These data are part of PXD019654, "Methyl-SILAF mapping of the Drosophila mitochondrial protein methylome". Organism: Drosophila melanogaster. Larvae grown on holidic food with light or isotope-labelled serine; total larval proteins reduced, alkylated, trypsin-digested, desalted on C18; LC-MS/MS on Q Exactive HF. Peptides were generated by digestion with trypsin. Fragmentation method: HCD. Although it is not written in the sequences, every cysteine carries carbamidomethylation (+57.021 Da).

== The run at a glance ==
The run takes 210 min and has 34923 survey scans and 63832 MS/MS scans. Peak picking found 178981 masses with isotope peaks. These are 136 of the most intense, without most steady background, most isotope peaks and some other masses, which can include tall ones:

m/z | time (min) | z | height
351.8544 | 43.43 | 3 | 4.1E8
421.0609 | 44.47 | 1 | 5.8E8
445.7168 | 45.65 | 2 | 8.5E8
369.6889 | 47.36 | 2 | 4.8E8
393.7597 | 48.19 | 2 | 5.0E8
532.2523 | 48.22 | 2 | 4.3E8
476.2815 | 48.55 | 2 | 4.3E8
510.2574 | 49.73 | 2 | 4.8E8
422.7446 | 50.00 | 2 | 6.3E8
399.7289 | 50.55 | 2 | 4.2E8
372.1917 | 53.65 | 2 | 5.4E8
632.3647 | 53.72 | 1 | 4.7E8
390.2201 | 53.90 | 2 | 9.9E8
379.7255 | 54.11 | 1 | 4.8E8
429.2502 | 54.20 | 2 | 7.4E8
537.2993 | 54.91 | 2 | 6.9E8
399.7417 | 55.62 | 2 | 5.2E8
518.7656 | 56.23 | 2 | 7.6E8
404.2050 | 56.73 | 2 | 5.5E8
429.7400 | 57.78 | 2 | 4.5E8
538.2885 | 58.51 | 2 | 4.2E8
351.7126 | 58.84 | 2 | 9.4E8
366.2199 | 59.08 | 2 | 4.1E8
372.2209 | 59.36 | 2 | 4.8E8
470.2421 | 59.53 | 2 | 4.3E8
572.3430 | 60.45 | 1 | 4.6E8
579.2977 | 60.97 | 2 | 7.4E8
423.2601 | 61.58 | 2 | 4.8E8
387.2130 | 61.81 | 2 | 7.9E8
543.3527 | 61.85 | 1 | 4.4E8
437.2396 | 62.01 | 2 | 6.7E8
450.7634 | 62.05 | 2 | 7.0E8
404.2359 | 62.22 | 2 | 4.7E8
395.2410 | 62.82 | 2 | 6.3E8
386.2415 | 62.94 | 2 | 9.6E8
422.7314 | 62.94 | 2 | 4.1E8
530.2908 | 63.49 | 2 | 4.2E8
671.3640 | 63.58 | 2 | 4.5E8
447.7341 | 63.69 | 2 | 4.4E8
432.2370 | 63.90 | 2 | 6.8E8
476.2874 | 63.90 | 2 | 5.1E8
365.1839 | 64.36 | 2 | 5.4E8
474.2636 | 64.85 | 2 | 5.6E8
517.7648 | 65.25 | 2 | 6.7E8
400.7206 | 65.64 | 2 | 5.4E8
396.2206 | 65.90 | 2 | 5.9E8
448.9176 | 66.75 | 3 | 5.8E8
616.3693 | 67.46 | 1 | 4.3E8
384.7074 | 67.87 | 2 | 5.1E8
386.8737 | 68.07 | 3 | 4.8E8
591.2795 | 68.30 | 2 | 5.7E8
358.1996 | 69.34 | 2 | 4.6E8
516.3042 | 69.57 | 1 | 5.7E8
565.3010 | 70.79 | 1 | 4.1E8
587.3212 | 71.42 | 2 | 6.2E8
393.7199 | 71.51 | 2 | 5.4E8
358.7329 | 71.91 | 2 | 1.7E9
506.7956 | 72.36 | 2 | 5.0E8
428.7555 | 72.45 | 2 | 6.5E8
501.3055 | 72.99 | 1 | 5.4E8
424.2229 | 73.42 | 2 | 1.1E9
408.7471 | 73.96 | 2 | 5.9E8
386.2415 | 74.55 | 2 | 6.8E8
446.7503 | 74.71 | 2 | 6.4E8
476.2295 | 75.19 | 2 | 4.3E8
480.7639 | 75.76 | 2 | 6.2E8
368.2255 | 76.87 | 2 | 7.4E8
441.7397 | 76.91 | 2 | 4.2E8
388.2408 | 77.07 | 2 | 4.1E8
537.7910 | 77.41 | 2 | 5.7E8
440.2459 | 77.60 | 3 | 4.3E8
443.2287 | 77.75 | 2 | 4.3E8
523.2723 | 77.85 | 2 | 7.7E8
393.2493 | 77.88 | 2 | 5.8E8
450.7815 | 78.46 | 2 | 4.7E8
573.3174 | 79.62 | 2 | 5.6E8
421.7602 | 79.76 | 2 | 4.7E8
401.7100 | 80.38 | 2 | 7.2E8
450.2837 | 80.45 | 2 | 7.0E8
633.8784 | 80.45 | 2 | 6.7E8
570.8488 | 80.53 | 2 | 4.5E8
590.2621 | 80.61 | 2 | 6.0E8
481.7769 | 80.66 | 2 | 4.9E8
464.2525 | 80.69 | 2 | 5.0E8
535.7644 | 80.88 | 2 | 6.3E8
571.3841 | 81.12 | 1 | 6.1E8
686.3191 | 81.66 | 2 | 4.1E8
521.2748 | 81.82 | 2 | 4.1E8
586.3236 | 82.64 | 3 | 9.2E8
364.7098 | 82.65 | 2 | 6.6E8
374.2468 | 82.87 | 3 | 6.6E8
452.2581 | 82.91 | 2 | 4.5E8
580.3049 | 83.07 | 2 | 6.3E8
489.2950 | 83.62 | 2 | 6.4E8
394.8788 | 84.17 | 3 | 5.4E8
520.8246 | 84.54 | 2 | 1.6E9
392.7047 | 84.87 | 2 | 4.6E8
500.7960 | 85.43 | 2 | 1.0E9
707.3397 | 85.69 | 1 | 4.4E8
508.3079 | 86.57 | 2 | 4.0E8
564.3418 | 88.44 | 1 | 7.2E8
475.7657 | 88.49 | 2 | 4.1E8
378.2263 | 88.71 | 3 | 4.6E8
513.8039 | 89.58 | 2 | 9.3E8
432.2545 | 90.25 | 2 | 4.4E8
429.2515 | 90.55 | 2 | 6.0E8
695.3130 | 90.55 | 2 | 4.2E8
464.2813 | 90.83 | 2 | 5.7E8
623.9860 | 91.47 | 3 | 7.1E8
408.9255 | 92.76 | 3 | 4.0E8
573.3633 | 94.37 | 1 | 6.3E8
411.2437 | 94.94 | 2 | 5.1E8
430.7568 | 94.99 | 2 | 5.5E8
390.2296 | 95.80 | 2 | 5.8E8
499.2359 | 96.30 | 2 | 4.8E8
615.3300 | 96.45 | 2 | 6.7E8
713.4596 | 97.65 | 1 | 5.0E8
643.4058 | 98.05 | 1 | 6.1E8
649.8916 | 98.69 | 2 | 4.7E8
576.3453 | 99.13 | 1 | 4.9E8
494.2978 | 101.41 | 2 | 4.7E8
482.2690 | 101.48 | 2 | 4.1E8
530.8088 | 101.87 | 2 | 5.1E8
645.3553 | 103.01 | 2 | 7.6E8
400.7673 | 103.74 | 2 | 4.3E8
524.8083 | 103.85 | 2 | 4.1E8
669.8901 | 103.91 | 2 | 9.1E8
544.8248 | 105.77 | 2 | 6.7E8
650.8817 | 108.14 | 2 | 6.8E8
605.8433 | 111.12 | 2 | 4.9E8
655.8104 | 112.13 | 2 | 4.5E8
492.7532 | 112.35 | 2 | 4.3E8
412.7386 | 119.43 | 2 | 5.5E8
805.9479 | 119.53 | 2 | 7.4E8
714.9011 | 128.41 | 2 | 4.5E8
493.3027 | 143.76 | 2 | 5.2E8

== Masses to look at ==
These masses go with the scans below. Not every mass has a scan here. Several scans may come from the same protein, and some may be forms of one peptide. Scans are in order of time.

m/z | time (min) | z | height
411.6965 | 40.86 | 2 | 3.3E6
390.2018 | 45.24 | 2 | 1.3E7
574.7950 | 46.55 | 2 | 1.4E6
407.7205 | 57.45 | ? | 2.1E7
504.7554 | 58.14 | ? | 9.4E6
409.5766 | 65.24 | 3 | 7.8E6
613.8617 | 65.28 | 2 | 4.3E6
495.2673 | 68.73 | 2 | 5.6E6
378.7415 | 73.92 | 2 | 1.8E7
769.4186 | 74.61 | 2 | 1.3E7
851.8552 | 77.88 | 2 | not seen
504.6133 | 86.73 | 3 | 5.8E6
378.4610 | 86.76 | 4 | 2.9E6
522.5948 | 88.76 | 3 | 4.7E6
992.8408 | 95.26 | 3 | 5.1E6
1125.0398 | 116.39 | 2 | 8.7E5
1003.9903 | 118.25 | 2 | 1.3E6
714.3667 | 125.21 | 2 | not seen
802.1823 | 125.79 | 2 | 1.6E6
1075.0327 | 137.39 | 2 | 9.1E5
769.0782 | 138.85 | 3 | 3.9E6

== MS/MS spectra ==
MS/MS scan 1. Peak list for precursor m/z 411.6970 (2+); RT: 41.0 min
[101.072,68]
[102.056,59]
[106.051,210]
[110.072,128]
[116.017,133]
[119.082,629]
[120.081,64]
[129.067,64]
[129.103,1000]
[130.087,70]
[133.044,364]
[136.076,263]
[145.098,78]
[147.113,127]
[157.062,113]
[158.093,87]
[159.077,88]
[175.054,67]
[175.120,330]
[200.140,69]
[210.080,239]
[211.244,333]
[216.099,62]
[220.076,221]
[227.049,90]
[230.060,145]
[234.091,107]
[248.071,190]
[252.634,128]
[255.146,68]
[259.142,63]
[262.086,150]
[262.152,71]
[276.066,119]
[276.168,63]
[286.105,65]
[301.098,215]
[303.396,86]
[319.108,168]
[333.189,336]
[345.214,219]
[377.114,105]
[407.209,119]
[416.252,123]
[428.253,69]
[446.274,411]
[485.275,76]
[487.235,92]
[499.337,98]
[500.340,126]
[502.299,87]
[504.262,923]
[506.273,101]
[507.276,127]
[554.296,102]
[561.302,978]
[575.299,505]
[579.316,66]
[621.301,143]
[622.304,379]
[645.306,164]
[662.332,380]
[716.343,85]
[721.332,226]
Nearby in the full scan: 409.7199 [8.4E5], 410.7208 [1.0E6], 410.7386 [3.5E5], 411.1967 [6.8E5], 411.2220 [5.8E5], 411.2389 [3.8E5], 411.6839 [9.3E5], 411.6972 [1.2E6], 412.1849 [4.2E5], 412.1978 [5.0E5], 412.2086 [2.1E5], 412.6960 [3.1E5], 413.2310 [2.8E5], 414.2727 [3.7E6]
ID: TCDIASR - very likely, 90%
Protein: GH19483p (Dmel\CG9581, Q9W5W7)
Assigned peaks:
[101.072,68] (?)
[102.056,59] (?)
[106.051,210] (?)
[110.072,128] (?)
[116.017,133] (?)
[119.082,629] (?)
[120.081,64] (?)
[129.067,64] (?)
[129.103,1000] (?)
[130.087,70] (?)
[133.044,364] (imm C(cam))
[136.076,263] (?)
[145.098,78] (?)
[147.113,127] (?)
[157.062,113] (?)
[158.093,87] (y1-NH3)
[159.077,88] (?)
[175.054,67] (?)
[175.120,330] (y1)
[200.140,69] (?)
[210.080,239] (?)
[211.244,333] (?)
[216.099,62] (?)
[220.076,221] (?)
[227.049,90] (?)
[230.060,145] (?)
[234.091,107] (a2)
[248.071,190] (?)
[252.634,128] (?)
[255.146,68] (?)
[259.142,63] (?)
[262.086,150] (b2)
[262.152,71] (y2)
[276.066,119] (?)
[276.168,63] (?)
[286.105,65] (?)
[301.098,215] (?)
[303.396,86] (?)
[319.108,168] (?)
[333.189,336] (y3)
[345.214,219] (?)
[377.114,105] (b3)
[407.209,119] (?)
[416.252,123] (?)
[428.253,69] (?)
[446.274,411] (y4)
[485.275,76] (?)
[487.235,92] (?)
[499.337,98] (?)
[500.340,126] (?)
[502.299,87] (?)
[504.262,923] (?)
[506.273,101] (?)
[507.276,127] (?)
[554.296,102] (?)
[561.302,978] (y5)
[575.299,505] (?)
[579.316,66] (?)
[621.301,143] (?)
[622.304,379] (?)
[645.306,164] (?)
[662.332,380] (?)
[716.343,85] (?)
[721.332,226] (y6)

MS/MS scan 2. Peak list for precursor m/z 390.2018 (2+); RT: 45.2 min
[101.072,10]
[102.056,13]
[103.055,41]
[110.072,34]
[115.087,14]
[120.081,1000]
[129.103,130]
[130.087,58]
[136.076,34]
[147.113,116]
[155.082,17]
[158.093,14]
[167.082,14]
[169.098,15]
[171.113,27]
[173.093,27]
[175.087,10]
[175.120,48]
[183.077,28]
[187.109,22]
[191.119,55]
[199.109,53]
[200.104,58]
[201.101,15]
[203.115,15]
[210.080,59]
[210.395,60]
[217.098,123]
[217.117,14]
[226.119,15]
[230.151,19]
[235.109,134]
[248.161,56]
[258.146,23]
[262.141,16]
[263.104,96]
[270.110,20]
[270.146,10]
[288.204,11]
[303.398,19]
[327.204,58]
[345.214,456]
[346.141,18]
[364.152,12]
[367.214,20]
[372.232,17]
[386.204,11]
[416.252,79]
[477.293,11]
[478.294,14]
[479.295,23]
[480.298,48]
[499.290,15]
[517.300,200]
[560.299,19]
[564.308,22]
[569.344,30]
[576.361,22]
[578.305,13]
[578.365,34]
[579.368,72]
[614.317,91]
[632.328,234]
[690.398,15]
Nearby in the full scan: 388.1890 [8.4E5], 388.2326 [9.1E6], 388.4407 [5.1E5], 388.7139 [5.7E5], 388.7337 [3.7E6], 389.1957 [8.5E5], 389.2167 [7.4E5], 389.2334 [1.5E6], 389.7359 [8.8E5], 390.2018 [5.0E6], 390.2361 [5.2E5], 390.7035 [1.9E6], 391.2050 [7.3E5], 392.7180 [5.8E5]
ID: no peptide assigned

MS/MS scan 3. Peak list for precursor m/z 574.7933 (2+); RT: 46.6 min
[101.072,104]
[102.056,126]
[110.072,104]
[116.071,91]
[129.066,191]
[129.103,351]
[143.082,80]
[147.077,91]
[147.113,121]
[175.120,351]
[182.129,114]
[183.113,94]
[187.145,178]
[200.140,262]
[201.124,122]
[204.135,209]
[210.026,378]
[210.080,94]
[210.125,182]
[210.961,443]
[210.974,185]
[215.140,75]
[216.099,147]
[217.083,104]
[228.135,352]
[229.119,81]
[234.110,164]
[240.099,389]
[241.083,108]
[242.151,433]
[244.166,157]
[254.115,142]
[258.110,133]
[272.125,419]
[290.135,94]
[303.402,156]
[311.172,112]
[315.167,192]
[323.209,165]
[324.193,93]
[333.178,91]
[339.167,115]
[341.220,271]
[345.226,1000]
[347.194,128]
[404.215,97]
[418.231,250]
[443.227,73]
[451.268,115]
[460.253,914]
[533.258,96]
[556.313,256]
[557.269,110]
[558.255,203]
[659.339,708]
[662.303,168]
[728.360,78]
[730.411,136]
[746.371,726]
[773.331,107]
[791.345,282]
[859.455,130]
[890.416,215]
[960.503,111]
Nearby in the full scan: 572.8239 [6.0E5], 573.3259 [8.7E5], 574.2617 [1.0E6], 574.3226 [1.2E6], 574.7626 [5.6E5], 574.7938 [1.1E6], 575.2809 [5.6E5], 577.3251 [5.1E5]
ID: STTISPGSPSSK - near certain, 99%
Protein: GH19483p (Dmel\CG9581, Q9W5W7)
Assigned peaks:
[101.072,104] (?)
[102.056,126] (?)
[110.072,104] (?)
[116.071,91] (?)
[129.066,191] (?)
[129.103,351] (y1-H2O)
[143.082,80] (?)
[147.077,91] (?)
[147.113,121] (y1)
[175.120,351] (?)
[182.129,114] (?)
[183.113,94] (?)
[187.145,178] (?)
[200.140,262] (?)
[201.124,122] (?)
[204.135,209] (?)
[210.026,378] (?)
[210.080,94] (?)
[210.125,182] (?)
[210.961,443] (?)
[210.974,185] (?)
[215.140,75] (?)
[216.099,147] (?)
[217.083,104] (?)
[228.135,352] (?)
[229.119,81] (?)
[234.110,164] (?)
[240.099,389] (?)
[241.083,108] (?)
[242.151,433] (?)
[244.166,157] (?)
[254.115,142] (?)
[258.110,133] (?)
[272.125,419] (b3-H2O)
[290.135,94] (b3)
[303.402,156] (?)
[311.172,112] (?)
[315.167,192] (?)
[323.209,165] (?)
[324.193,93] (?)
[333.178,91] (?)
[339.167,115] (?)
[341.220,271] (?)
[345.226,1000] (?)
[347.194,128] (?)
[404.215,97] (?)
[418.231,250] (y4)
[443.227,73] (?)
[451.268,115] (?)
[460.253,914] (?)
[533.258,96] (?)
[556.313,256] (?)
[557.269,110] (?)
[558.255,203] (?)
[659.339,708] (y7)
[662.303,168] (?)
[728.360,78] (y8-H2O)
[730.411,136] (?)
[746.371,726] (y8)
[773.331,107] (?)
[791.345,282] (?)
[859.455,130] (y9)
[890.416,215] (?)
[960.503,111] (y10)

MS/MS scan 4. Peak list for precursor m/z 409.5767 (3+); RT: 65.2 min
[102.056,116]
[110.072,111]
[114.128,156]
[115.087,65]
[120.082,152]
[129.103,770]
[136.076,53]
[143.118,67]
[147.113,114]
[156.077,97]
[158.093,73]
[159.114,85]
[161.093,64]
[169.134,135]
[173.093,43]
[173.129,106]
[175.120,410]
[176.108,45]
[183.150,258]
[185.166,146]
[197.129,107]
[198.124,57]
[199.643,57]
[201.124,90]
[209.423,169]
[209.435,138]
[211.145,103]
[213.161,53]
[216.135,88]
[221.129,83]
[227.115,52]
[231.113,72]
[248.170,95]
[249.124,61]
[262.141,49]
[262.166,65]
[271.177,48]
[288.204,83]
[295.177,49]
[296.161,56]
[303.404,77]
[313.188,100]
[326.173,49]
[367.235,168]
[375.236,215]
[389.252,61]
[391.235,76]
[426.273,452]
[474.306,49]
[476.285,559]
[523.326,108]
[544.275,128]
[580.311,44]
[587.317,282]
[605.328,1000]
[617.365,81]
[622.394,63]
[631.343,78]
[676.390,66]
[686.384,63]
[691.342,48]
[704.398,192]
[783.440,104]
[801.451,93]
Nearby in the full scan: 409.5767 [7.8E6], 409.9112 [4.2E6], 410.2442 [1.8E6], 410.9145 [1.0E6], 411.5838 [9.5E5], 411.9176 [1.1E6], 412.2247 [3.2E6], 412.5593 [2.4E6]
ID: SKPIPVETSIR - near certain, 98%
Protein: Small ribosomal subunit protein mS40 (mRpS18B, Q9VIN9)
Assigned peaks:
[102.056,116] (imm E)
[110.072,111] (?)
[114.128,156] (?)
[115.087,65] (?)
[120.082,152] (?)
[129.103,770] (?)
[136.076,53] (?)
[143.118,67] (?)
[147.113,114] (?)
[156.077,97] (?)
[158.093,73] (y1-NH3)
[159.114,85] (?)
[161.093,64] (?)
[169.134,135] (int PV-CO)
[173.093,43] (?)
[173.129,106] (int SI-CO)
[175.120,410] (y1)
[176.108,45] (?)
[183.150,258] (int PI-CO)
[185.166,146] (?)
[197.129,107] (int PV)
[198.124,57] (b2-H2O)
[199.643,57] (?)
[201.124,90] (int SI)
[209.423,169] (?)
[209.435,138] (?)
[211.145,103] (int PI)
[213.161,53] (?)
[216.135,88] (b2)
[221.129,83] (?)
[227.115,52] (?)
[231.113,72] (?)
[248.170,95] (?)
[249.124,61] (?)
[262.141,49] (?)
[262.166,65] (b5 2+)
[271.177,48] (y2-NH3)
[288.204,83] (y2)
[295.177,49] (b3-H2O)
[296.161,56] (b3-NH3)
[303.404,77] (?)
[313.188,100] (b3)
[326.173,49] (int PVE)
[367.235,168] (?)
[375.236,215] (y3)
[389.252,61] (?)
[391.235,76] (?)
[426.273,452] (b4)
[474.306,49] (?)
[476.285,559] (y4)
[523.326,108] (b5)
[544.275,128] (?)
[580.311,44] (?)
[587.317,282] (y5-H2O)
[605.328,1000] (y5)
[617.365,81] (?)
[622.394,63] (b6)
[631.343,78] (?)
[676.390,66] (?)
[686.384,63] (y6-H2O)
[691.342,48] (?)
[704.398,192] (y6)
[783.440,104] (y7-H2O)
[801.451,93] (y7)

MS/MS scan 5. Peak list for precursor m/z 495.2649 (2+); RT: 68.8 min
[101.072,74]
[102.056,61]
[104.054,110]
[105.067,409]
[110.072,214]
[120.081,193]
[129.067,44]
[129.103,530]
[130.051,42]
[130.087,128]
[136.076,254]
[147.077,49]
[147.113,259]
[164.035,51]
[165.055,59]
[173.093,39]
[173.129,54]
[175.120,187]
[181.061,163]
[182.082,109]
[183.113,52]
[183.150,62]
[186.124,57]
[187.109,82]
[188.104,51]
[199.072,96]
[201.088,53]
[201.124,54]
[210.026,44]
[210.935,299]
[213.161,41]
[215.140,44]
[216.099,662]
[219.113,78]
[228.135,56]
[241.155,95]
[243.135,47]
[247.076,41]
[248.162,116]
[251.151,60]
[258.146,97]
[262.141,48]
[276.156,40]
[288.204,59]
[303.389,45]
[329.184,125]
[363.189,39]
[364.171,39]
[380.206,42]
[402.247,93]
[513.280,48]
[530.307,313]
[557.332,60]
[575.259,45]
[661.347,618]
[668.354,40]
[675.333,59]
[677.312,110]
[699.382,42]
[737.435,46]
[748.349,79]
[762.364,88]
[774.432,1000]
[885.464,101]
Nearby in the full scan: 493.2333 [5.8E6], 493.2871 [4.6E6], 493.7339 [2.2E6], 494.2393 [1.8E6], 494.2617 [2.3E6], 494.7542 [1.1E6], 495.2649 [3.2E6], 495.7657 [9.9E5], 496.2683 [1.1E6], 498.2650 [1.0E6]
ID: SQLMQNIR - near certain, 99%
Protein: GH19483p (Dmel\CG9581, Q9W5W7)
Assigned peaks:
[101.072,74] (imm Q)
[102.056,61] (?)
[104.054,110] (imm M)
[105.067,409] (?)
[110.072,214] (?)
[120.081,193] (?)
[129.067,44] (?)
[129.103,530] (?)
[130.051,42] (?)
[130.087,128] (?)
[136.076,254] (?)
[147.077,49] (?)
[147.113,259] (?)
[164.035,51] (?)
[165.055,59] (?)
[173.093,39] (?)
[173.129,54] (?)
[175.120,187] (y1)
[181.061,163] (?)
[182.082,109] (?)
[183.113,52] (?)
[183.150,62] (?)
[186.124,57] (?)
[187.109,82] (?)
[188.104,51] (a2)
[199.072,96] (b2-NH3)
[201.088,53] (?)
[201.124,54] (?)
[210.026,44] (?)
[210.935,299] (?)
[213.161,41] (?)
[215.140,44] (?)
[216.099,662] (b2)
[219.113,78] (?)
[228.135,56] (int NI)
[241.155,95] (?)
[243.135,47] (?)
[247.076,41] (?)
[248.162,116] (?)
[251.151,60] (?)
[258.146,97] (?)
[262.141,48] (?)
[276.156,40] (?)
[288.204,59] (y2)
[303.389,45] (?)
[329.184,125] (b3)
[363.189,39] (?)
[364.171,39] (?)
[380.206,42] (?)
[402.247,93] (y3)
[513.280,48] (y4-NH3)
[530.307,313] (y4)
[557.332,60] (?)
[575.259,45] (?)
[661.347,618] (y5)
[668.354,40] (?)
[675.333,59] (?)
[677.312,110] (?)
[699.382,42] (?)
[737.435,46] (?)
[748.349,79] (?)
[762.364,88] (?)
[774.432,1000] (y6)
[885.464,101] (y7-NH3)

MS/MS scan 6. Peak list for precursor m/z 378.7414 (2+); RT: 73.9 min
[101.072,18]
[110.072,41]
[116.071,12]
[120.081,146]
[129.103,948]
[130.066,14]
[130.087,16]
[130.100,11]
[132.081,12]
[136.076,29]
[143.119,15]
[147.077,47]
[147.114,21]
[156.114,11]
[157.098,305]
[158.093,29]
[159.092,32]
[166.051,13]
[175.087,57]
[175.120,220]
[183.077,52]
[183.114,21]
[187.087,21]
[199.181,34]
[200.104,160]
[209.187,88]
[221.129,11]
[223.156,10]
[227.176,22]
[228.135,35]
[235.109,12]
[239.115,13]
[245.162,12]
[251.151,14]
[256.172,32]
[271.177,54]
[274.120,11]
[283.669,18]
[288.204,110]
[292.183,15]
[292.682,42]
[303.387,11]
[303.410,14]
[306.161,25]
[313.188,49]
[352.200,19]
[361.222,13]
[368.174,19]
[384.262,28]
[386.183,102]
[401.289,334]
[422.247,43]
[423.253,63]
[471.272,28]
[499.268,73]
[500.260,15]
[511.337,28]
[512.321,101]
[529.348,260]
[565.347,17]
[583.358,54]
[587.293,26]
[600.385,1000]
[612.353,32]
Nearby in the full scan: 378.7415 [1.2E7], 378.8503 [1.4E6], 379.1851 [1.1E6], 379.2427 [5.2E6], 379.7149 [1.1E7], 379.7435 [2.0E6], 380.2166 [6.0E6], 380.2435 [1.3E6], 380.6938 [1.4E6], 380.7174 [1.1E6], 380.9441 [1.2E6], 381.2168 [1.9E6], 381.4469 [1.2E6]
ID: GVAQILR - very likely, 95%
Protein: GH19483p (Dmel\CG9581, Q9W5W7)
Assigned peaks:
[101.072,18] (imm Q)
[110.072,41] (?)
[116.071,12] (?)
[120.081,146] (?)
[129.103,948] (a2)
[130.066,14] (?)
[130.087,16] (?)
[130.100,11] (?)
[132.081,12] (?)
[136.076,29] (?)
[143.119,15] (?)
[147.077,47] (?)
[147.114,21] (?)
[156.114,11] (?)
[157.098,305] (b2)
[158.093,29] (y1-NH3)
[159.092,32] (?)
[166.051,13] (?)
[175.087,57] (?)
[175.120,220] (y1)
[183.077,52] (?)
[183.114,21] (?)
[187.087,21] (?)
[199.181,34] (int IL-CO)
[200.104,160] (int AQ)
[209.187,88] (?)
[221.129,11] (?)
[223.156,10] (?)
[227.176,22] (int IL)
[228.135,35] (b3)
[235.109,12] (?)
[239.115,13] (?)
[245.162,12] (?)
[251.151,14] (?)
[256.172,32] (?)
[271.177,54] (y2-NH3)
[274.120,11] (?)
[283.669,18] (?)
[288.204,110] (y2)
[292.183,15] (y5-NH3 2+)
[292.682,42] (?)
[303.387,11] (?)
[303.410,14] (?)
[306.161,25] (?)
[313.188,49] (int AQI)
[352.200,19] (?)
[361.222,13] (?)
[368.174,19] (?)
[384.262,28] (y3-NH3)
[386.183,102] (?)
[401.289,334] (y3)
[422.247,43] (?)
[423.253,63] (?)
[471.272,28] (?)
[499.268,73] (?)
[500.260,15] (?)
[511.337,28] (y4-H2O)
[512.321,101] (y4-NH3)
[529.348,260] (y4)
[565.347,17] (?)
[583.358,54] (y5-NH3)
[587.293,26] (?)
[600.385,1000] (y5)
[612.353,32] (?)

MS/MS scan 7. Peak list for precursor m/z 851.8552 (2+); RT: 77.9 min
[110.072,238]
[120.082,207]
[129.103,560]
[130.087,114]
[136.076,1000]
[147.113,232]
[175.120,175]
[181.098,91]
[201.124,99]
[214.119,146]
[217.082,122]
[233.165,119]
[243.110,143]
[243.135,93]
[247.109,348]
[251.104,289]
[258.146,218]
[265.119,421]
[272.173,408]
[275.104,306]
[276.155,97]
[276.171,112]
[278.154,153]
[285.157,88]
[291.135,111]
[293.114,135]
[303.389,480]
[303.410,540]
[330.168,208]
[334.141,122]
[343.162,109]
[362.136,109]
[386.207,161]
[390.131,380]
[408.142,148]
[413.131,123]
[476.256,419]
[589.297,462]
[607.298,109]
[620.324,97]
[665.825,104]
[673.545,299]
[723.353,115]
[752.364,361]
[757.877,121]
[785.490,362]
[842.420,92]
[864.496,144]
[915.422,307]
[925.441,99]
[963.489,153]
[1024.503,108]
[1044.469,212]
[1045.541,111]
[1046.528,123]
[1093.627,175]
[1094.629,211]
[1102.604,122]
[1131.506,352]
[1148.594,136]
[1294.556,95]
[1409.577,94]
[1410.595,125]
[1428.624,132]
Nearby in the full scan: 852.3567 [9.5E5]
ID: EYDYSEYYGQEQK as its M+1 isotope - near certain, 99%
Protein: Small ribosomal subunit protein mS40 (mRpS18B, Q9VIN9)
Assigned peaks:
[110.072,238] (?)
[120.082,207] (?)
[129.103,560] (y1-H2O)
[130.087,114] (y1-NH3)
[136.076,1000] (imm Y)
[147.113,232] (y1)
[175.120,175] (?)
[181.098,91] (?)
[201.124,99] (?)
[214.119,146] (?)
[217.082,122] (?)
[233.165,119] (?)
[243.110,143] (?)
[243.135,93] (?)
[247.109,348] (?)
[251.104,289] (?)
[258.146,218] (y2-NH3)
[265.119,421] (a2)
[272.173,408] (?)
[275.104,306] (b2-H2O)
[276.155,97] (?)
[276.171,112] (?)
[278.154,153] (?)
[285.157,88] (?)
[291.135,111] (?)
[293.114,135] (b2)
[303.389,480] (?)
[303.410,540] (?)
[330.168,208] (?)
[334.141,122] (?)
[343.162,109] (?)
[362.136,109] (?)
[386.207,161] (y3-H2O)
[390.131,380] (b3-H2O)
[408.142,148] (b3)
[413.131,123] (?)
[476.256,419] (?)
[589.297,462] (y5)
[607.298,109] (?)
[620.324,97] (?)
[665.825,104] (?)
[673.545,299] (?)
[723.353,115] (?)
[752.364,361] (y6)
[757.877,121] (?)
[785.490,362] (?)
[842.420,92] (?)
[864.496,144] (?)
[915.422,307] (y7)
[925.441,99] (?)
[963.489,153] (?)
[1024.503,108] (?)
[1044.469,212] (y8)
[1045.541,111] (?)
[1046.528,123] (?)
[1093.627,175] (?)
[1094.629,211] (?)
[1102.604,122] (?)
[1131.506,352] (y9)
[1148.594,136] (?)
[1294.556,95] (y10)
[1409.577,94] (y11)
[1410.595,125] (?)
[1428.624,132] (?)

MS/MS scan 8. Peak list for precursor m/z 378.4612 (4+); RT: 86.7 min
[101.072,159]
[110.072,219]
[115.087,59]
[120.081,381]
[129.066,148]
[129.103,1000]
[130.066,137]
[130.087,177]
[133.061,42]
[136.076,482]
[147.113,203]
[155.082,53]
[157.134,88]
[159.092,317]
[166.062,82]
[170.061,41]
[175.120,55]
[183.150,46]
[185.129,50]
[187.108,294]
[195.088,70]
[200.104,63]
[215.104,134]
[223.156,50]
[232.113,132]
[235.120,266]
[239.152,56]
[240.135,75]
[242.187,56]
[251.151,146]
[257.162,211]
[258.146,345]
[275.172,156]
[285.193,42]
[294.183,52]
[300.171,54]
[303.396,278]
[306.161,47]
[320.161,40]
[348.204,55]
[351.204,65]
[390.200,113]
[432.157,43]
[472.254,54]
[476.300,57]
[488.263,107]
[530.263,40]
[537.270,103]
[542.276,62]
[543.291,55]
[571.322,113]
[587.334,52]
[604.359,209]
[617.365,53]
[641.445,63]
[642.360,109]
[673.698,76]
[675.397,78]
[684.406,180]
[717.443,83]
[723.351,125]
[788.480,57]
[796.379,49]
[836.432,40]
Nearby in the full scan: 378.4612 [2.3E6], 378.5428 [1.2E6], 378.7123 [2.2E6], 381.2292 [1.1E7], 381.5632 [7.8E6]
ID: AGALKPHIWFDQK - near certain, 99%
Protein: GH19483p (Dmel\CG9581, Q9W5W7)
Assigned peaks:
[101.072,159] (a2)
[110.072,219] (imm H)
[115.087,59] (?)
[120.081,381] (imm F)
[129.066,148] (b2)
[129.103,1000] (y1-H2O)
[130.066,137] (?)
[130.087,177] (y1-NH3)
[133.061,42] (?)
[136.076,482] (?)
[147.113,203] (y1)
[155.082,53] (?)
[157.134,88] (?)
[159.092,317] (imm W)
[166.062,82] (?)
[170.061,41] (?)
[175.120,55] (?)
[183.150,46] (?)
[185.129,50] (?)
[187.108,294] (?)
[195.088,70] (?)
[200.104,63] (b3)
[215.104,134] (?)
[223.156,50] (?)
[232.113,132] (?)
[235.120,266] (?)
[239.152,56] (?)
[240.135,75] (?)
[242.187,56] (?)
[251.151,146] (?)
[257.162,211] (y2-H2O)
[258.146,345] (y2-NH3)
[275.172,156] (y2)
[285.193,42] (?)
[294.183,52] (?)
[300.171,54] (?)
[303.396,278] (?)
[306.161,47] (?)
[320.161,40] (?)
[348.204,55] (int PHI)
[351.204,65] (?)
[390.200,113] (y3)
[432.157,43] (?)
[472.254,54] (?)
[476.300,57] (int LKPH)
[488.263,107] (?)
[530.263,40] (?)
[537.270,103] (y4)
[542.276,62] (?)
[543.291,55] (?)
[571.322,113] (?)
[587.334,52] (?)
[604.359,209] (?)
[617.365,53] (?)
[641.445,63] (?)
[642.360,109] (?)
[673.698,76] (?)
[675.397,78] (b7)
[684.406,180] (?)
[717.443,83] (?)
[723.351,125] (y5)
[788.480,57] (b8)
[796.379,49] (int PHIWFD)
[836.432,40] (y6)

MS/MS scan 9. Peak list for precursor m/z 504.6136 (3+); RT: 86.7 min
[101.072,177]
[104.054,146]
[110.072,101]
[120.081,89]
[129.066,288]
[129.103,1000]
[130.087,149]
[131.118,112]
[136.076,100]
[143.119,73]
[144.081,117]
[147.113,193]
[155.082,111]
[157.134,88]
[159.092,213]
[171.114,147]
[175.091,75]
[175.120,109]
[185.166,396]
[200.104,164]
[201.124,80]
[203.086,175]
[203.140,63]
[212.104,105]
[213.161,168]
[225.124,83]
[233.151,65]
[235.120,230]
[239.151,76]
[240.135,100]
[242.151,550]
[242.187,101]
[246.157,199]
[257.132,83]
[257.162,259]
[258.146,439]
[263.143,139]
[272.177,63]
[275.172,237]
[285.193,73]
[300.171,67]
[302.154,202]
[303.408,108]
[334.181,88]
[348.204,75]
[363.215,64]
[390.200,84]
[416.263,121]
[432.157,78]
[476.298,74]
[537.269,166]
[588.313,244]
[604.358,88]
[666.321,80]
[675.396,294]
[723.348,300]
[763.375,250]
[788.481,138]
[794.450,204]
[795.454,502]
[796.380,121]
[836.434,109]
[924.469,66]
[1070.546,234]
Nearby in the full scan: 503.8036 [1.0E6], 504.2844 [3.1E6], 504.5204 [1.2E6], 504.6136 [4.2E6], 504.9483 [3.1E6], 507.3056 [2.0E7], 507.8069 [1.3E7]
ID: AGALKPHIWFDQK as its M+1 isotope - near certain, 99%
Protein: GH19483p (Dmel\CG9581, Q9W5W7)
Assigned peaks:
[101.072,177] (a2)
[104.054,146] (?)
[110.072,101] (imm H)
[120.081,89] (imm F)
[129.066,288] (b2)
[129.103,1000] (y1-H2O)
[130.087,149] (y1-NH3)
[131.118,112] (?)
[136.076,100] (?)
[143.119,73] (?)
[144.081,117] (?)
[147.113,193] (y1)
[155.082,111] (?)
[157.134,88] (?)
[159.092,213] (imm W)
[171.114,147] (?)
[175.091,75] (?)
[175.120,109] (?)
[185.166,396] (?)
[200.104,164] (b3)
[201.124,80] (?)
[203.086,175] (?)
[203.140,63] (?)
[212.104,105] (?)
[213.161,168] (?)
[225.124,83] (?)
[233.151,65] (?)
[235.120,230] (?)
[239.151,76] (?)
[240.135,100] (?)
[242.151,550] (int GAL)
[242.187,101] (?)
[246.157,199] (?)
[257.132,83] (?)
[257.162,259] (y2-H2O)
[258.146,439] (y2-NH3)
[263.143,139] (?)
[272.177,63] (?)
[275.172,237] (y2)
[285.193,73] (?)
[300.171,67] (?)
[302.154,202] (?)
[303.408,108] (?)
[334.181,88] (?)
[348.204,75] (int PHI)
[363.215,64] (int KPH)
[390.200,84] (y3)
[416.263,121] (?)
[432.157,78] (?)
[476.298,74] (int LKPH)
[537.269,166] (y4)
[588.313,244] (?)
[604.358,88] (?)
[666.321,80] (?)
[675.396,294] (b7)
[723.348,300] (y5)
[763.375,250] (?)
[788.481,138] (b8)
[794.450,204] (?)
[795.454,502] (?)
[796.380,121] (int PHIWFD)
[836.434,109] (y6)
[924.469,66] (?)
[1070.546,234] (y8)

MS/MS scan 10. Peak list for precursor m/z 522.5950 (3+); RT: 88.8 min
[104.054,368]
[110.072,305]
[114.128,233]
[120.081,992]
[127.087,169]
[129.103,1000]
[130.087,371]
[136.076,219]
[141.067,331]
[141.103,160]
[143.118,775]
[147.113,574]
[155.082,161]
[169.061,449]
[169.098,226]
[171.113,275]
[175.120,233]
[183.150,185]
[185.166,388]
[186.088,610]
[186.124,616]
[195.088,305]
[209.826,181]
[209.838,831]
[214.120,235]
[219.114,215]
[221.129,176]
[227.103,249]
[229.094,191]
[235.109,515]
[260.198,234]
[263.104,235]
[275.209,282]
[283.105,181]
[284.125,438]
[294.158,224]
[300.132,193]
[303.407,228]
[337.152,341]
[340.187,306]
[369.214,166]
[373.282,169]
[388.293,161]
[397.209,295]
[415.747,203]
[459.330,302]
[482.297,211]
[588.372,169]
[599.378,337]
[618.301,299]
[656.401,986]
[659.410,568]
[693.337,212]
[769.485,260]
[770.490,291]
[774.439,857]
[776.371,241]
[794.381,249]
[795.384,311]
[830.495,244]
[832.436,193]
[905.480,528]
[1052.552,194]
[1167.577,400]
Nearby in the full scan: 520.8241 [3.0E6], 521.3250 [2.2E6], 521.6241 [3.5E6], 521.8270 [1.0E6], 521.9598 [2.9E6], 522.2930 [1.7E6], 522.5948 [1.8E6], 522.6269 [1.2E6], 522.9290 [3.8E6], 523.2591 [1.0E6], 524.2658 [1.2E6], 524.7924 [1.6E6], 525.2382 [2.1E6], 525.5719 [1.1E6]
ID: ANNVDFMDAEALKK - near certain, 99%
Protein: Large ribosomal subunit protein uL1 (RpL10Ab, Q9VTP4)
Assigned peaks:
[104.054,368] (imm M)
[110.072,305] (?)
[114.128,233] (?)
[120.081,992] (imm F)
[127.087,169] (?)
[129.103,1000] (y1-H2O)
[130.087,371] (y1-NH3)
[136.076,219] (?)
[141.067,331] (?)
[141.103,160] (?)
[143.118,775] (?)
[147.113,574] (y1)
[155.082,161] (?)
[169.061,449] (b2-NH3)
[169.098,226] (?)
[171.113,275] (?)
[175.120,233] (?)
[183.150,185] (?)
[185.166,388] (?)
[186.088,610] (b2)
[186.124,616] (?)
[195.088,305] (?)
[209.826,181] (?)
[209.838,831] (?)
[214.120,235] (?)
[219.114,215] (?)
[221.129,176] (?)
[227.103,249] (?)
[229.094,191] (?)
[235.109,515] (?)
[260.198,234] (?)
[263.104,235] (?)
[275.209,282] (y2)
[283.105,181] (b3-NH3)
[284.125,438] (?)
[294.158,224] (?)
[300.132,193] (b3)
[303.407,228] (?)
[337.152,341] (?)
[340.187,306] (?)
[369.214,166] (?)
[373.282,169] (?)
[388.293,161] (y3)
[397.209,295] (?)
[415.747,203] (?)
[459.330,302] (y4)
[482.297,211] (?)
[588.372,169] (y5)
[599.378,337] (?)
[618.301,299] (?)
[656.401,986] (?)
[659.410,568] (y6)
[693.337,212] (?)
[769.485,260] (?)
[770.490,291] (?)
[774.439,857] (y7)
[776.371,241] (?)
[794.381,249] (?)
[795.384,311] (?)
[830.495,244] (?)
[832.436,193] (?)
[905.480,528] (y8)
[1052.552,194] (y9)
[1167.577,400] (y10)
Likely interfering peptide: AVGHVNDTLGPELIK [z=3] - b2 171.113, y2 260.198, y3 373.282, y5 599.378, y6 656.401, b7 693.337, y7 769.485, b8 794.381

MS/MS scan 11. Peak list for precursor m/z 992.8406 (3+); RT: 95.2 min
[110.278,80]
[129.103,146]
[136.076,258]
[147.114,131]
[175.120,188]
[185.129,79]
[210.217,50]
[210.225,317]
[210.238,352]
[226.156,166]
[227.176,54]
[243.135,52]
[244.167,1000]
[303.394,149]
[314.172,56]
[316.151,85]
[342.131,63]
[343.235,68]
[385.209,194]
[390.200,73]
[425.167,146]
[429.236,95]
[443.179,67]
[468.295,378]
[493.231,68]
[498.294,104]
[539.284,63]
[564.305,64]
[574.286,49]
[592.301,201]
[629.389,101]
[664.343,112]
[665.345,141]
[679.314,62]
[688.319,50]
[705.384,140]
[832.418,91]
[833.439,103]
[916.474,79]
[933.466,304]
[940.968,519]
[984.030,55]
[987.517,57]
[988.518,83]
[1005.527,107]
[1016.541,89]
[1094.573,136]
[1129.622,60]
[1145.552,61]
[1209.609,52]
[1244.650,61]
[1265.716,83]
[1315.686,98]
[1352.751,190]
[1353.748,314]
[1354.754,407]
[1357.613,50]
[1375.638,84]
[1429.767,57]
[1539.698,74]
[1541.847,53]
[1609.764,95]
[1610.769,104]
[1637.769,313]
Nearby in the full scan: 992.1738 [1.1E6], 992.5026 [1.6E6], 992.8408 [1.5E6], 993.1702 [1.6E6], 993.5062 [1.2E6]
ID: unidentified
Seems to contain ions of: QGASVILADLPSSKGNEVAK [z=2] - y1 147.114, y10 1016.541, y11 1129.622, y12 1244.650, y13 1315.686, y15 1541.847

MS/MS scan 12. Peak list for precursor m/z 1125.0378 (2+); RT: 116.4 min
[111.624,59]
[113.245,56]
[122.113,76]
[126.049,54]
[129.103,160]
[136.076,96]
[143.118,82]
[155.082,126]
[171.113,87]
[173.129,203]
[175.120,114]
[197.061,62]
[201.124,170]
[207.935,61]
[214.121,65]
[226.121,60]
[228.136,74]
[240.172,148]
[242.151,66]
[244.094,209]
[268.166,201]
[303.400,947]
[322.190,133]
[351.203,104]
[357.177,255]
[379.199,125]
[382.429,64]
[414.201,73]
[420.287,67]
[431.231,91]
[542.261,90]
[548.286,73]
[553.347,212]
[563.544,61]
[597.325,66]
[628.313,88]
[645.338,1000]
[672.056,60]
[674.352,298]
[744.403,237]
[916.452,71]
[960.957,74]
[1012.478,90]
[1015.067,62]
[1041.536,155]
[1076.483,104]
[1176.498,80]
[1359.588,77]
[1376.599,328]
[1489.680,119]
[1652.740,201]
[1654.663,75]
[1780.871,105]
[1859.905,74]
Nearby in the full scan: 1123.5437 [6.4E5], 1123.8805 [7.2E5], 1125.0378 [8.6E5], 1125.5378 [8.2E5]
ID: TVEPGIYIGQDCGDVPPEFR - near certain, 99%
Protein: GH19483p (Dmel\CG9581, Q9W5W7)
Assigned peaks:
[111.624,59] (?)
[113.245,56] (?)
[122.113,76] (?)
[126.049,54] (?)
[129.103,160] (?)
[136.076,96] (imm Y)
[143.118,82] (int GI-CO)
[155.082,126] (int PG)
[171.113,87] (int GI)
[173.129,203] (a2)
[175.120,114] (y1)
[197.061,62] (?)
[201.124,170] (b2)
[207.935,61] (?)
[214.121,65] (?)
[226.121,60] (?)
[228.136,74] (?)
[240.172,148] (?)
[242.151,66] (?)
[244.094,209] (int QD)
[268.166,201] (int PGI)
[303.400,947] (?)
[322.190,133] (y2)
[351.203,104] (?)
[357.177,255] (?)
[379.199,125] (?)
[382.429,64] (?)
[414.201,73] (int IGQD)
[420.287,67] (?)
[431.231,91] (int PGIY)
[542.261,90] (?)
[548.286,73] (y4)
[553.347,212] (?)
[563.544,61] (?)
[597.325,66] (b6)
[628.313,88] (y5-NH3)
[645.338,1000] (y5)
[672.056,60] (?)
[674.352,298] (?)
[744.403,237] (y6)
[916.452,71] (y8)
[960.957,74] (?)
[1012.478,90] (?)
[1015.067,62] (?)
[1041.536,155] (b10-NH3)
[1076.483,104] (y9)
[1176.498,80] (?)
[1359.588,77] (y12-NH3)
[1376.599,328] (y12)
[1489.680,119] (y13)
[1652.740,201] (y14)
[1654.663,75] (?)
[1780.871,105] (?)
[1859.905,74] (?)

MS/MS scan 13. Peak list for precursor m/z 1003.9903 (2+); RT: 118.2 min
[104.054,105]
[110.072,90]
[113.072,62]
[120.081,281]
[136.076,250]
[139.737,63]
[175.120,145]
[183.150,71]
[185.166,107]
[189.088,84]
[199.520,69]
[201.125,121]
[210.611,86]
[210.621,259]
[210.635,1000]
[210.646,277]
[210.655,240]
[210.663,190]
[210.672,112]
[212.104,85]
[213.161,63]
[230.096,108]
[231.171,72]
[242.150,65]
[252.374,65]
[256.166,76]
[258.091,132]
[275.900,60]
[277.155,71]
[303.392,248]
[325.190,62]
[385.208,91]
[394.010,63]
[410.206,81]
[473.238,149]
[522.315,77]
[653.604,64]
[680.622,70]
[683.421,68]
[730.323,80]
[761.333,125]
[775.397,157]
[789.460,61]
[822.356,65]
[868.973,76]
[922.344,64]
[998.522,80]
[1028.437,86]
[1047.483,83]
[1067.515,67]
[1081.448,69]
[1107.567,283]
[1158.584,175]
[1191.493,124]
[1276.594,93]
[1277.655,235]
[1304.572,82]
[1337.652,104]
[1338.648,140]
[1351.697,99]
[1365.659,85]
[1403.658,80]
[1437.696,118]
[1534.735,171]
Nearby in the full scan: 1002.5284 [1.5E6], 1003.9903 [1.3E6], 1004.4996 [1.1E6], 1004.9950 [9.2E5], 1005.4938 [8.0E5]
ID: ISTGNPCPICRDEYLVL - very likely, 90%
Protein: Small ribosomal subunit protein mS40 (mRpS18B, Q9VIN9)
Assigned peaks:
[104.054,105] (?)
[110.072,90] (?)
[113.072,62] (?)
[120.081,281] (?)
[136.076,250] (imm Y)
[139.737,63] (?)
[175.120,145] (?)
[183.150,71] (?)
[185.166,107] (?)
[189.088,84] (?)
[199.520,69] (?)
[201.125,121] (b2)
[210.611,86] (?)
[210.621,259] (?)
[210.635,1000] (?)
[210.646,277] (?)
[210.655,240] (?)
[210.663,190] (?)
[210.672,112] (?)
[212.104,85] (?)
[213.161,63] (y2-H2O)
[230.096,108] (?)
[231.171,72] (y2)
[242.150,65] (?)
[252.374,65] (?)
[256.166,76] (?)
[258.091,132] (?)
[275.900,60] (?)
[277.155,71] (?)
[303.392,248] (?)
[325.190,62] (?)
[385.208,91] (?)
[394.010,63] (?)
[410.206,81] (?)
[473.238,149] (b5)
[522.315,77] (?)
[653.604,64] (?)
[680.622,70] (?)
[683.421,68] (?)
[730.323,80] (b7)
[761.333,125] (?)
[775.397,157] (?)
[789.460,61] (?)
[822.356,65] (?)
[868.973,76] (?)
[922.344,64] (?)
[998.522,80] (?)
[1028.437,86] (?)
[1047.483,83] (?)
[1067.515,67] (y8)
[1081.448,69] (?)
[1107.567,283] (?)
[1158.584,175] (?)
[1191.493,124] (?)
[1276.594,93] (?)
[1277.655,235] (y10)
[1304.572,82] (?)
[1337.652,104] (?)
[1338.648,140] (?)
[1351.697,99] (?)
[1365.659,85] (?)
[1403.658,80] (?)
[1437.696,118] (y11)
[1534.735,171] (y12)

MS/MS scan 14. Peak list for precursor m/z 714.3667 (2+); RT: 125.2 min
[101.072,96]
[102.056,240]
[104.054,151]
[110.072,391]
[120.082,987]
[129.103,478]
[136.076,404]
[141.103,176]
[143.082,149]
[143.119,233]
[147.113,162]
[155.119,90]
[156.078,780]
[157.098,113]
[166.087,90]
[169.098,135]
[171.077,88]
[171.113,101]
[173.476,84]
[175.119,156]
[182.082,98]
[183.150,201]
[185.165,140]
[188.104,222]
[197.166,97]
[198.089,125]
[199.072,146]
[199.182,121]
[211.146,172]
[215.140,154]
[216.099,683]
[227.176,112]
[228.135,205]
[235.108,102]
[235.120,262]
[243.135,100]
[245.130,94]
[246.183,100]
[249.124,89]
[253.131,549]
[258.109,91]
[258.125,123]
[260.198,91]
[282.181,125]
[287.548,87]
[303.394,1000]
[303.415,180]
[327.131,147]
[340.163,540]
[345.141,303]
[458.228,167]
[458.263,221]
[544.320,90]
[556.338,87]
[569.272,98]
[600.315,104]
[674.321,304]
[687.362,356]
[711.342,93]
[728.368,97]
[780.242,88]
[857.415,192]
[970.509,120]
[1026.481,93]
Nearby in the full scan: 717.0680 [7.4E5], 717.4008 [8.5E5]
ID: NTELLEQFISPH - near certain, 99%
Protein: Small ribosomal subunit protein mS40 (mRpS18B, Q9VIN9)
Assigned peaks:
[101.072,96] (imm Q)
[102.056,240] (imm E)
[104.054,151] (?)
[110.072,391] (imm H)
[120.082,987] (imm F)
[129.103,478] (?)
[136.076,404] (?)
[141.103,176] (?)
[143.082,149] (?)
[143.119,233] (?)
[147.113,162] (?)
[155.119,90] (?)
[156.078,780] (y1)
[157.098,113] (?)
[166.087,90] (?)
[169.098,135] (?)
[171.077,88] (?)
[171.113,101] (?)
[173.476,84] (?)
[175.119,156] (?)
[182.082,98] (?)
[183.150,201] (?)
[185.165,140] (?)
[188.104,222] (a2)
[197.166,97] (?)
[198.089,125] (b2-H2O)
[199.072,146] (b2-NH3)
[199.182,121] (int LL-CO)
[211.146,172] (?)
[215.140,154] (int EL-CO)
[216.099,683] (b2)
[227.176,112] (int LL)
[228.135,205] (?)
[235.108,102] (?)
[235.120,262] (y2-H2O)
[243.135,100] (int EL)
[245.130,94] (?)
[246.183,100] (?)
[249.124,89] (?)
[253.131,549] (y2)
[258.109,91] (int EQ)
[258.125,123] (?)
[260.198,91] (?)
[282.181,125] (?)
[287.548,87] (?)
[303.394,1000] (?)
[303.415,180] (?)
[327.131,147] (b3-H2O)
[340.163,540] (y3)
[345.141,303] (b3)
[458.228,167] (b4)
[458.263,221] (?)
[544.320,90] (?)
[556.338,87] (?)
[569.272,98] (?)
[600.315,104] (y5)
[674.321,304] (?)
[687.362,356] (?)
[711.342,93] (y6-NH3)
[728.368,97] (y6)
[780.242,88] (?)
[857.415,192] (y7)
[970.509,120] (y8)
[1026.481,93] (?)

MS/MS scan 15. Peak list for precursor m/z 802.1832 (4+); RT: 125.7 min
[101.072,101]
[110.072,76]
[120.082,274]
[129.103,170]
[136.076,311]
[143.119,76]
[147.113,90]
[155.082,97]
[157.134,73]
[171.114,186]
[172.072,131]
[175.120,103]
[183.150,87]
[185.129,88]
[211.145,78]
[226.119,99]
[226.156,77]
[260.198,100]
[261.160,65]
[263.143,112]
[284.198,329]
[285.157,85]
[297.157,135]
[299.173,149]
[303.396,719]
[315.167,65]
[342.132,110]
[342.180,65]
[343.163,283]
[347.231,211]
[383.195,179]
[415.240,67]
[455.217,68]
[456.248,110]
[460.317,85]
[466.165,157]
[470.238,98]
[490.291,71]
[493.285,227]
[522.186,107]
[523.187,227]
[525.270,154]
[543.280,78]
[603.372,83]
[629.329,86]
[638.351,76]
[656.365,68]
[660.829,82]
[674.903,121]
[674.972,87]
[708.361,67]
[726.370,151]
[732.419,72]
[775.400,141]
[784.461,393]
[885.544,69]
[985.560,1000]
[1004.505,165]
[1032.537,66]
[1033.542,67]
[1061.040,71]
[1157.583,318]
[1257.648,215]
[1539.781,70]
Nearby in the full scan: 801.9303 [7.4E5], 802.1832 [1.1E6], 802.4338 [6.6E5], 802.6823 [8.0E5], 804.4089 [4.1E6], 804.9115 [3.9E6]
ID: GNLGQPTSVSHPHLIQPDELVPGVELTEIK as its M+1 isotope - very likely, 90%
Protein: GH19483p (Dmel\CG9581, Q9W5W7)
Assigned peaks:
[101.072,101] (imm Q)
[110.072,76] (imm H)
[120.082,274] (?)
[129.103,170] (y1-H2O)
[136.076,311] (?)
[143.119,76] (?)
[147.113,90] (y1)
[155.082,97] (?)
[157.134,73] (?)
[171.114,186] (?)
[172.072,131] (b2)
[175.120,103] (?)
[183.150,87] (?)
[185.129,88] (?)
[211.145,78] (?)
[226.119,99] (?)
[226.156,77] (?)
[260.198,100] (y2)
[261.160,65] (?)
[263.143,112] (?)
[284.198,329] (?)
[285.157,85] (b3)
[297.157,135] (?)
[299.173,149] (int LGQ)
[303.396,719] (?)
[315.167,65] (?)
[342.132,110] (int PDE)
[342.180,65] (b4)
[343.163,283] (?)
[347.231,211] (?)
[383.195,179] (int PGVE)
[415.240,67] (?)
[455.217,68] (int PDEL)
[456.248,110] (?)
[460.317,85] (?)
[466.165,157] (?)
[470.238,98] (b5)
[490.291,71] (y4)
[493.285,227] (y9 2+)
[522.186,107] (?)
[523.187,227] (?)
[525.270,154] (?)
[543.280,78] (?)
[603.372,83] (y5)
[629.329,86] (?)
[638.351,76] (?)
[656.365,68] (?)
[660.829,82] (?)
[674.903,121] (?)
[674.972,87] (?)
[708.361,67] (?)
[726.370,151] (?)
[732.419,72] (y6)
[775.400,141] (?)
[784.461,393] (?)
[885.544,69] (?)
[985.560,1000] (y9)
[1004.505,165] (b19 2+)
[1032.537,66] (?)
[1033.542,67] (?)
[1061.040,71] (b20 2+)
[1157.583,318] (b12-H2O)
[1257.648,215] (?)
[1539.781,70] (?)

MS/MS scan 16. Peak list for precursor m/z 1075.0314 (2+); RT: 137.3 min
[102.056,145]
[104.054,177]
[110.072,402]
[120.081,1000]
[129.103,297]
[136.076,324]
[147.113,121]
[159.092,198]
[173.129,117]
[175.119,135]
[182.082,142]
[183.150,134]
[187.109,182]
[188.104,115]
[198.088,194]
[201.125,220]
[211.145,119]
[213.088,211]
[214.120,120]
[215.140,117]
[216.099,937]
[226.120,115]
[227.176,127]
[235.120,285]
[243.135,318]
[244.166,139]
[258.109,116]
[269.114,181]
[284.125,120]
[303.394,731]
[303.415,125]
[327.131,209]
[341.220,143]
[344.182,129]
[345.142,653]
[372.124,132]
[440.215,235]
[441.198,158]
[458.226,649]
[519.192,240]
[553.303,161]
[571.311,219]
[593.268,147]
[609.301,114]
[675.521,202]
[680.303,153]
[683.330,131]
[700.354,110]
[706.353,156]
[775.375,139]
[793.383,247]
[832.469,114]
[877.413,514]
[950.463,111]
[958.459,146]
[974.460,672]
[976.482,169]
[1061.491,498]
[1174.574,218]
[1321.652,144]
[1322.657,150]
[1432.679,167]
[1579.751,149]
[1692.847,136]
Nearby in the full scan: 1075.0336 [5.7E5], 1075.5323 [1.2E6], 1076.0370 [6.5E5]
Against scan 14, this peptide measures about 721.33 Da heavier. The peaks in common include scan 14's b2, b3 and b4. Shifted by that mass: that scan's y1 to 877.413 (y8 here), y2 to 974.460 (y9 here), y3 to 1061.491 (y10 here), y5 to 1321.652 (y12 here).
ID: NTELLEQFISPHSGDVLSY - near certain, 99%
Protein: Small ribosomal subunit protein mS40 (mRpS18B, Q9VIN9)
Assigned peaks:
[102.056,145] (imm E)
[104.054,177] (?)
[110.072,402] (imm H)
[120.081,1000] (imm F)
[129.103,297] (?)
[136.076,324] (imm Y)
[147.113,121] (?)
[159.092,198] (?)
[173.129,117] (int IS-CO)
[175.119,135] (?)
[182.082,142] (y1)
[183.150,134] (?)
[187.109,182] (?)
[188.104,115] (a2)
[198.088,194] (b2-H2O)
[201.125,220] (int IS)
[211.145,119] (?)
[213.088,211] (?)
[214.120,120] (?)
[215.140,117] (int EL-CO)
[216.099,937] (b2)
[226.120,115] (?)
[227.176,127] (int LL)
[235.120,285] (int PH)
[243.135,318] (int EL)
[244.166,139] (?)
[258.109,116] (int EQ)
[269.114,181] (y2)
[284.125,120] (?)
[303.394,731] (?)
[303.415,125] (?)
[327.131,209] (b3-H2O)
[341.220,143] (?)
[344.182,129] (int TEL)
[345.142,653] (b3)
[372.124,132] (?)
[440.215,235] (b4-H2O)
[441.198,158] (b4-NH3)
[458.226,649] (b4)
[519.192,240] (?)
[553.303,161] (b5-H2O)
[571.311,219] (b5)
[593.268,147] (int PHSGDV)
[609.301,114] (?)
[675.521,202] (?)
[680.303,153] (?)
[683.330,131] (b6-NH3)
[700.354,110] (b6)
[706.353,156] (?)
[775.375,139] (?)
[793.383,247] (?)
[832.469,114] (?)
[877.413,514] (y8)
[950.463,111] (?)
[958.459,146] (b8-NH3)
[974.460,672] (y9)
[976.482,169] (?)
[1061.491,498] (y10)
[1174.574,218] (y11)
[1321.652,144] (y12)
[1322.657,150] (y12 isotope)
[1432.679,167] (y13-NH3)
[1579.751,149] (?)
[1692.847,136] (?)

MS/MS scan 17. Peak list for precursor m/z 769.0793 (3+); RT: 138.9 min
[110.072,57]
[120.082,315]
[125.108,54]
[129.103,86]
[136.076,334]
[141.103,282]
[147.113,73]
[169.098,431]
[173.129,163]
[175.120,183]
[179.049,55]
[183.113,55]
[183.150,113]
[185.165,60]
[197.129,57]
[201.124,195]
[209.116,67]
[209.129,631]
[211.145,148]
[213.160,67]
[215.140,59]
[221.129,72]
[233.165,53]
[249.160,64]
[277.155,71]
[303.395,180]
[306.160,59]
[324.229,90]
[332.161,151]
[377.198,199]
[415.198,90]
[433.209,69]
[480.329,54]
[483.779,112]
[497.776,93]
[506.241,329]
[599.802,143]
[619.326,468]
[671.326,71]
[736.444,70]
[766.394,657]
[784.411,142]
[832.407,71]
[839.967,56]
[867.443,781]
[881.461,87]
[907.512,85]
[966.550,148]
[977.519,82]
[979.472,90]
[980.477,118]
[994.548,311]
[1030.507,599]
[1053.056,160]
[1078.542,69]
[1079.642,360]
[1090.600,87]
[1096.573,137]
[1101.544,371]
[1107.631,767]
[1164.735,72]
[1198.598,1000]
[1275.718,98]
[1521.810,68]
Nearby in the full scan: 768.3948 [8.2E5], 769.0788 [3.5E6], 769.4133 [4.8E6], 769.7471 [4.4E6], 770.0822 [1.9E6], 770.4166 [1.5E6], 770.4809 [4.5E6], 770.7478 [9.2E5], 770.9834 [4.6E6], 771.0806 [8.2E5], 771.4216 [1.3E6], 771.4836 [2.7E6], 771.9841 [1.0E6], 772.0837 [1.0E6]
ID: LSGNQQRPLLPAYTFLEAMR - near certain, 99%
Protein: GH19483p (Dmel\CG9581, Q9W5W7)
Assigned peaks:
[110.072,57] (?)
[120.082,315] (imm F)
[125.108,54] (?)
[129.103,86] (?)
[136.076,334] (imm Y)
[141.103,282] (int PA-CO)
[147.113,73] (?)
[169.098,431] (int PA)
[173.129,163] (a2)
[175.120,183] (y1)
[179.049,55] (?)
[183.113,55] (b2-H2O)
[183.150,113] (int PL-CO)
[185.165,60] (?)
[197.129,57] (?)
[201.124,195] (b2)
[209.116,67] (?)
[209.129,631] (?)
[211.145,148] (int PL)
[213.160,67] (?)
[215.140,59] (?)
[221.129,72] (?)
[233.165,53] (?)
[249.160,64] (?)
[277.155,71] (?)
[303.395,180] (?)
[306.160,59] (y2)
[324.229,90] (int PLL)
[332.161,151] (int PAY)
[377.198,199] (y3)
[415.198,90] (?)
[433.209,69] (int PAYT)
[480.329,54] (int RPLL)
[483.779,112] (?)
[497.776,93] (b9 2+)
[506.241,329] (y4)
[599.802,143] (y10 2+)
[619.326,468] (y5)
[671.326,71] (?)
[736.444,70] (?)
[766.394,657] (y6)
[784.411,142] (b7)
[832.407,71] (?)
[839.967,56] (?)
[867.443,781] (y7)
[881.461,87] (b8)
[907.512,85] (?)
[966.550,148] (a9)
[977.519,82] (b9-NH3)
[979.472,90] (?)
[980.477,118] (?)
[994.548,311] (b9)
[1030.507,599] (y8)
[1053.056,160] (y18 2+)
[1078.542,69] (?)
[1079.642,360] (a10)
[1090.600,87] (b10-NH3)
[1096.573,137] (y19 2+)
[1101.544,371] (y9)
[1107.631,767] (b10)
[1164.735,72] (?)
[1198.598,1000] (y10)
[1275.718,98] (b12)
[1521.810,68] (y13)

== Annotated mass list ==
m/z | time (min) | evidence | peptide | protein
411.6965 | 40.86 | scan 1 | TCDIASR | GH19483p (Q9W5W7)
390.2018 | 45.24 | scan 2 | unlabelled | -
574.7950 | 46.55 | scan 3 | STTISPGSPSSK | GH19483p (Q9W5W7)
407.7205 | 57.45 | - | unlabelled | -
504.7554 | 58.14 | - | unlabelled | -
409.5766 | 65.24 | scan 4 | SKPIPVETSIR | mRpS18B
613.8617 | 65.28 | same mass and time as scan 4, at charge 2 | SKPIPVETSIR | mRpS18B
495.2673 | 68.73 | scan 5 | SQLMQNIR | GH19483p (Q9W5W7)
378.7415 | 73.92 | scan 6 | GVAQILR | GH19483p (Q9W5W7)
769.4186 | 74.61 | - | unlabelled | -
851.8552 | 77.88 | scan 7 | EYDYSEYYGQEQK as its M+1 isotope | mRpS18B
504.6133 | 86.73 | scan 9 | AGALKPHIWFDQK as its M+1 isotope | GH19483p (Q9W5W7)
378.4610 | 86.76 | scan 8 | AGALKPHIWFDQK | GH19483p (Q9W5W7)
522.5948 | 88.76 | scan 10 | ANNVDFMDAEALKK | RpL10Ab
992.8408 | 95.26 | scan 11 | unlabelled | -
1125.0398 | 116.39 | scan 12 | TVEPGIYIGQDCGDVPPEFR | GH19483p (Q9W5W7)
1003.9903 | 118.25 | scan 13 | ISTGNPCPICRDEYLVL | mRpS18B
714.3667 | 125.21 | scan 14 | NTELLEQFISPH | mRpS18B
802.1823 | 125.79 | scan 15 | GNLGQPTSVSHPHLIQPDELVPGVELTEIK as its M+1 isotope | GH19483p (Q9W5W7)
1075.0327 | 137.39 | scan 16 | NTELLEQFISPHSGDVLSY | mRpS18B
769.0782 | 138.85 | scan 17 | LSGNQQRPLLPAYTFLEAMR | GH19483p (Q9W5W7)

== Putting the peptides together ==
- Scans 1, 3, 5, 6, 8, 9, 12, 15 and 17: 8 peptides of GH19483p (Dmel\CG9581, Q9W5W7). These scans cover residues 34-45, 55-61, 65-94, 98-105, 221-233, 247-266, 280-286 and 475-494 of its 545 residues.
- Scans 4, 7, 13, 14 and 16: 5 peptides of Small ribosomal subunit protein mS40 (mRpS18B, Q9VIN9). These scans cover residues 64-74, 117-133, 137-155 and 189-201 of its 204 residues.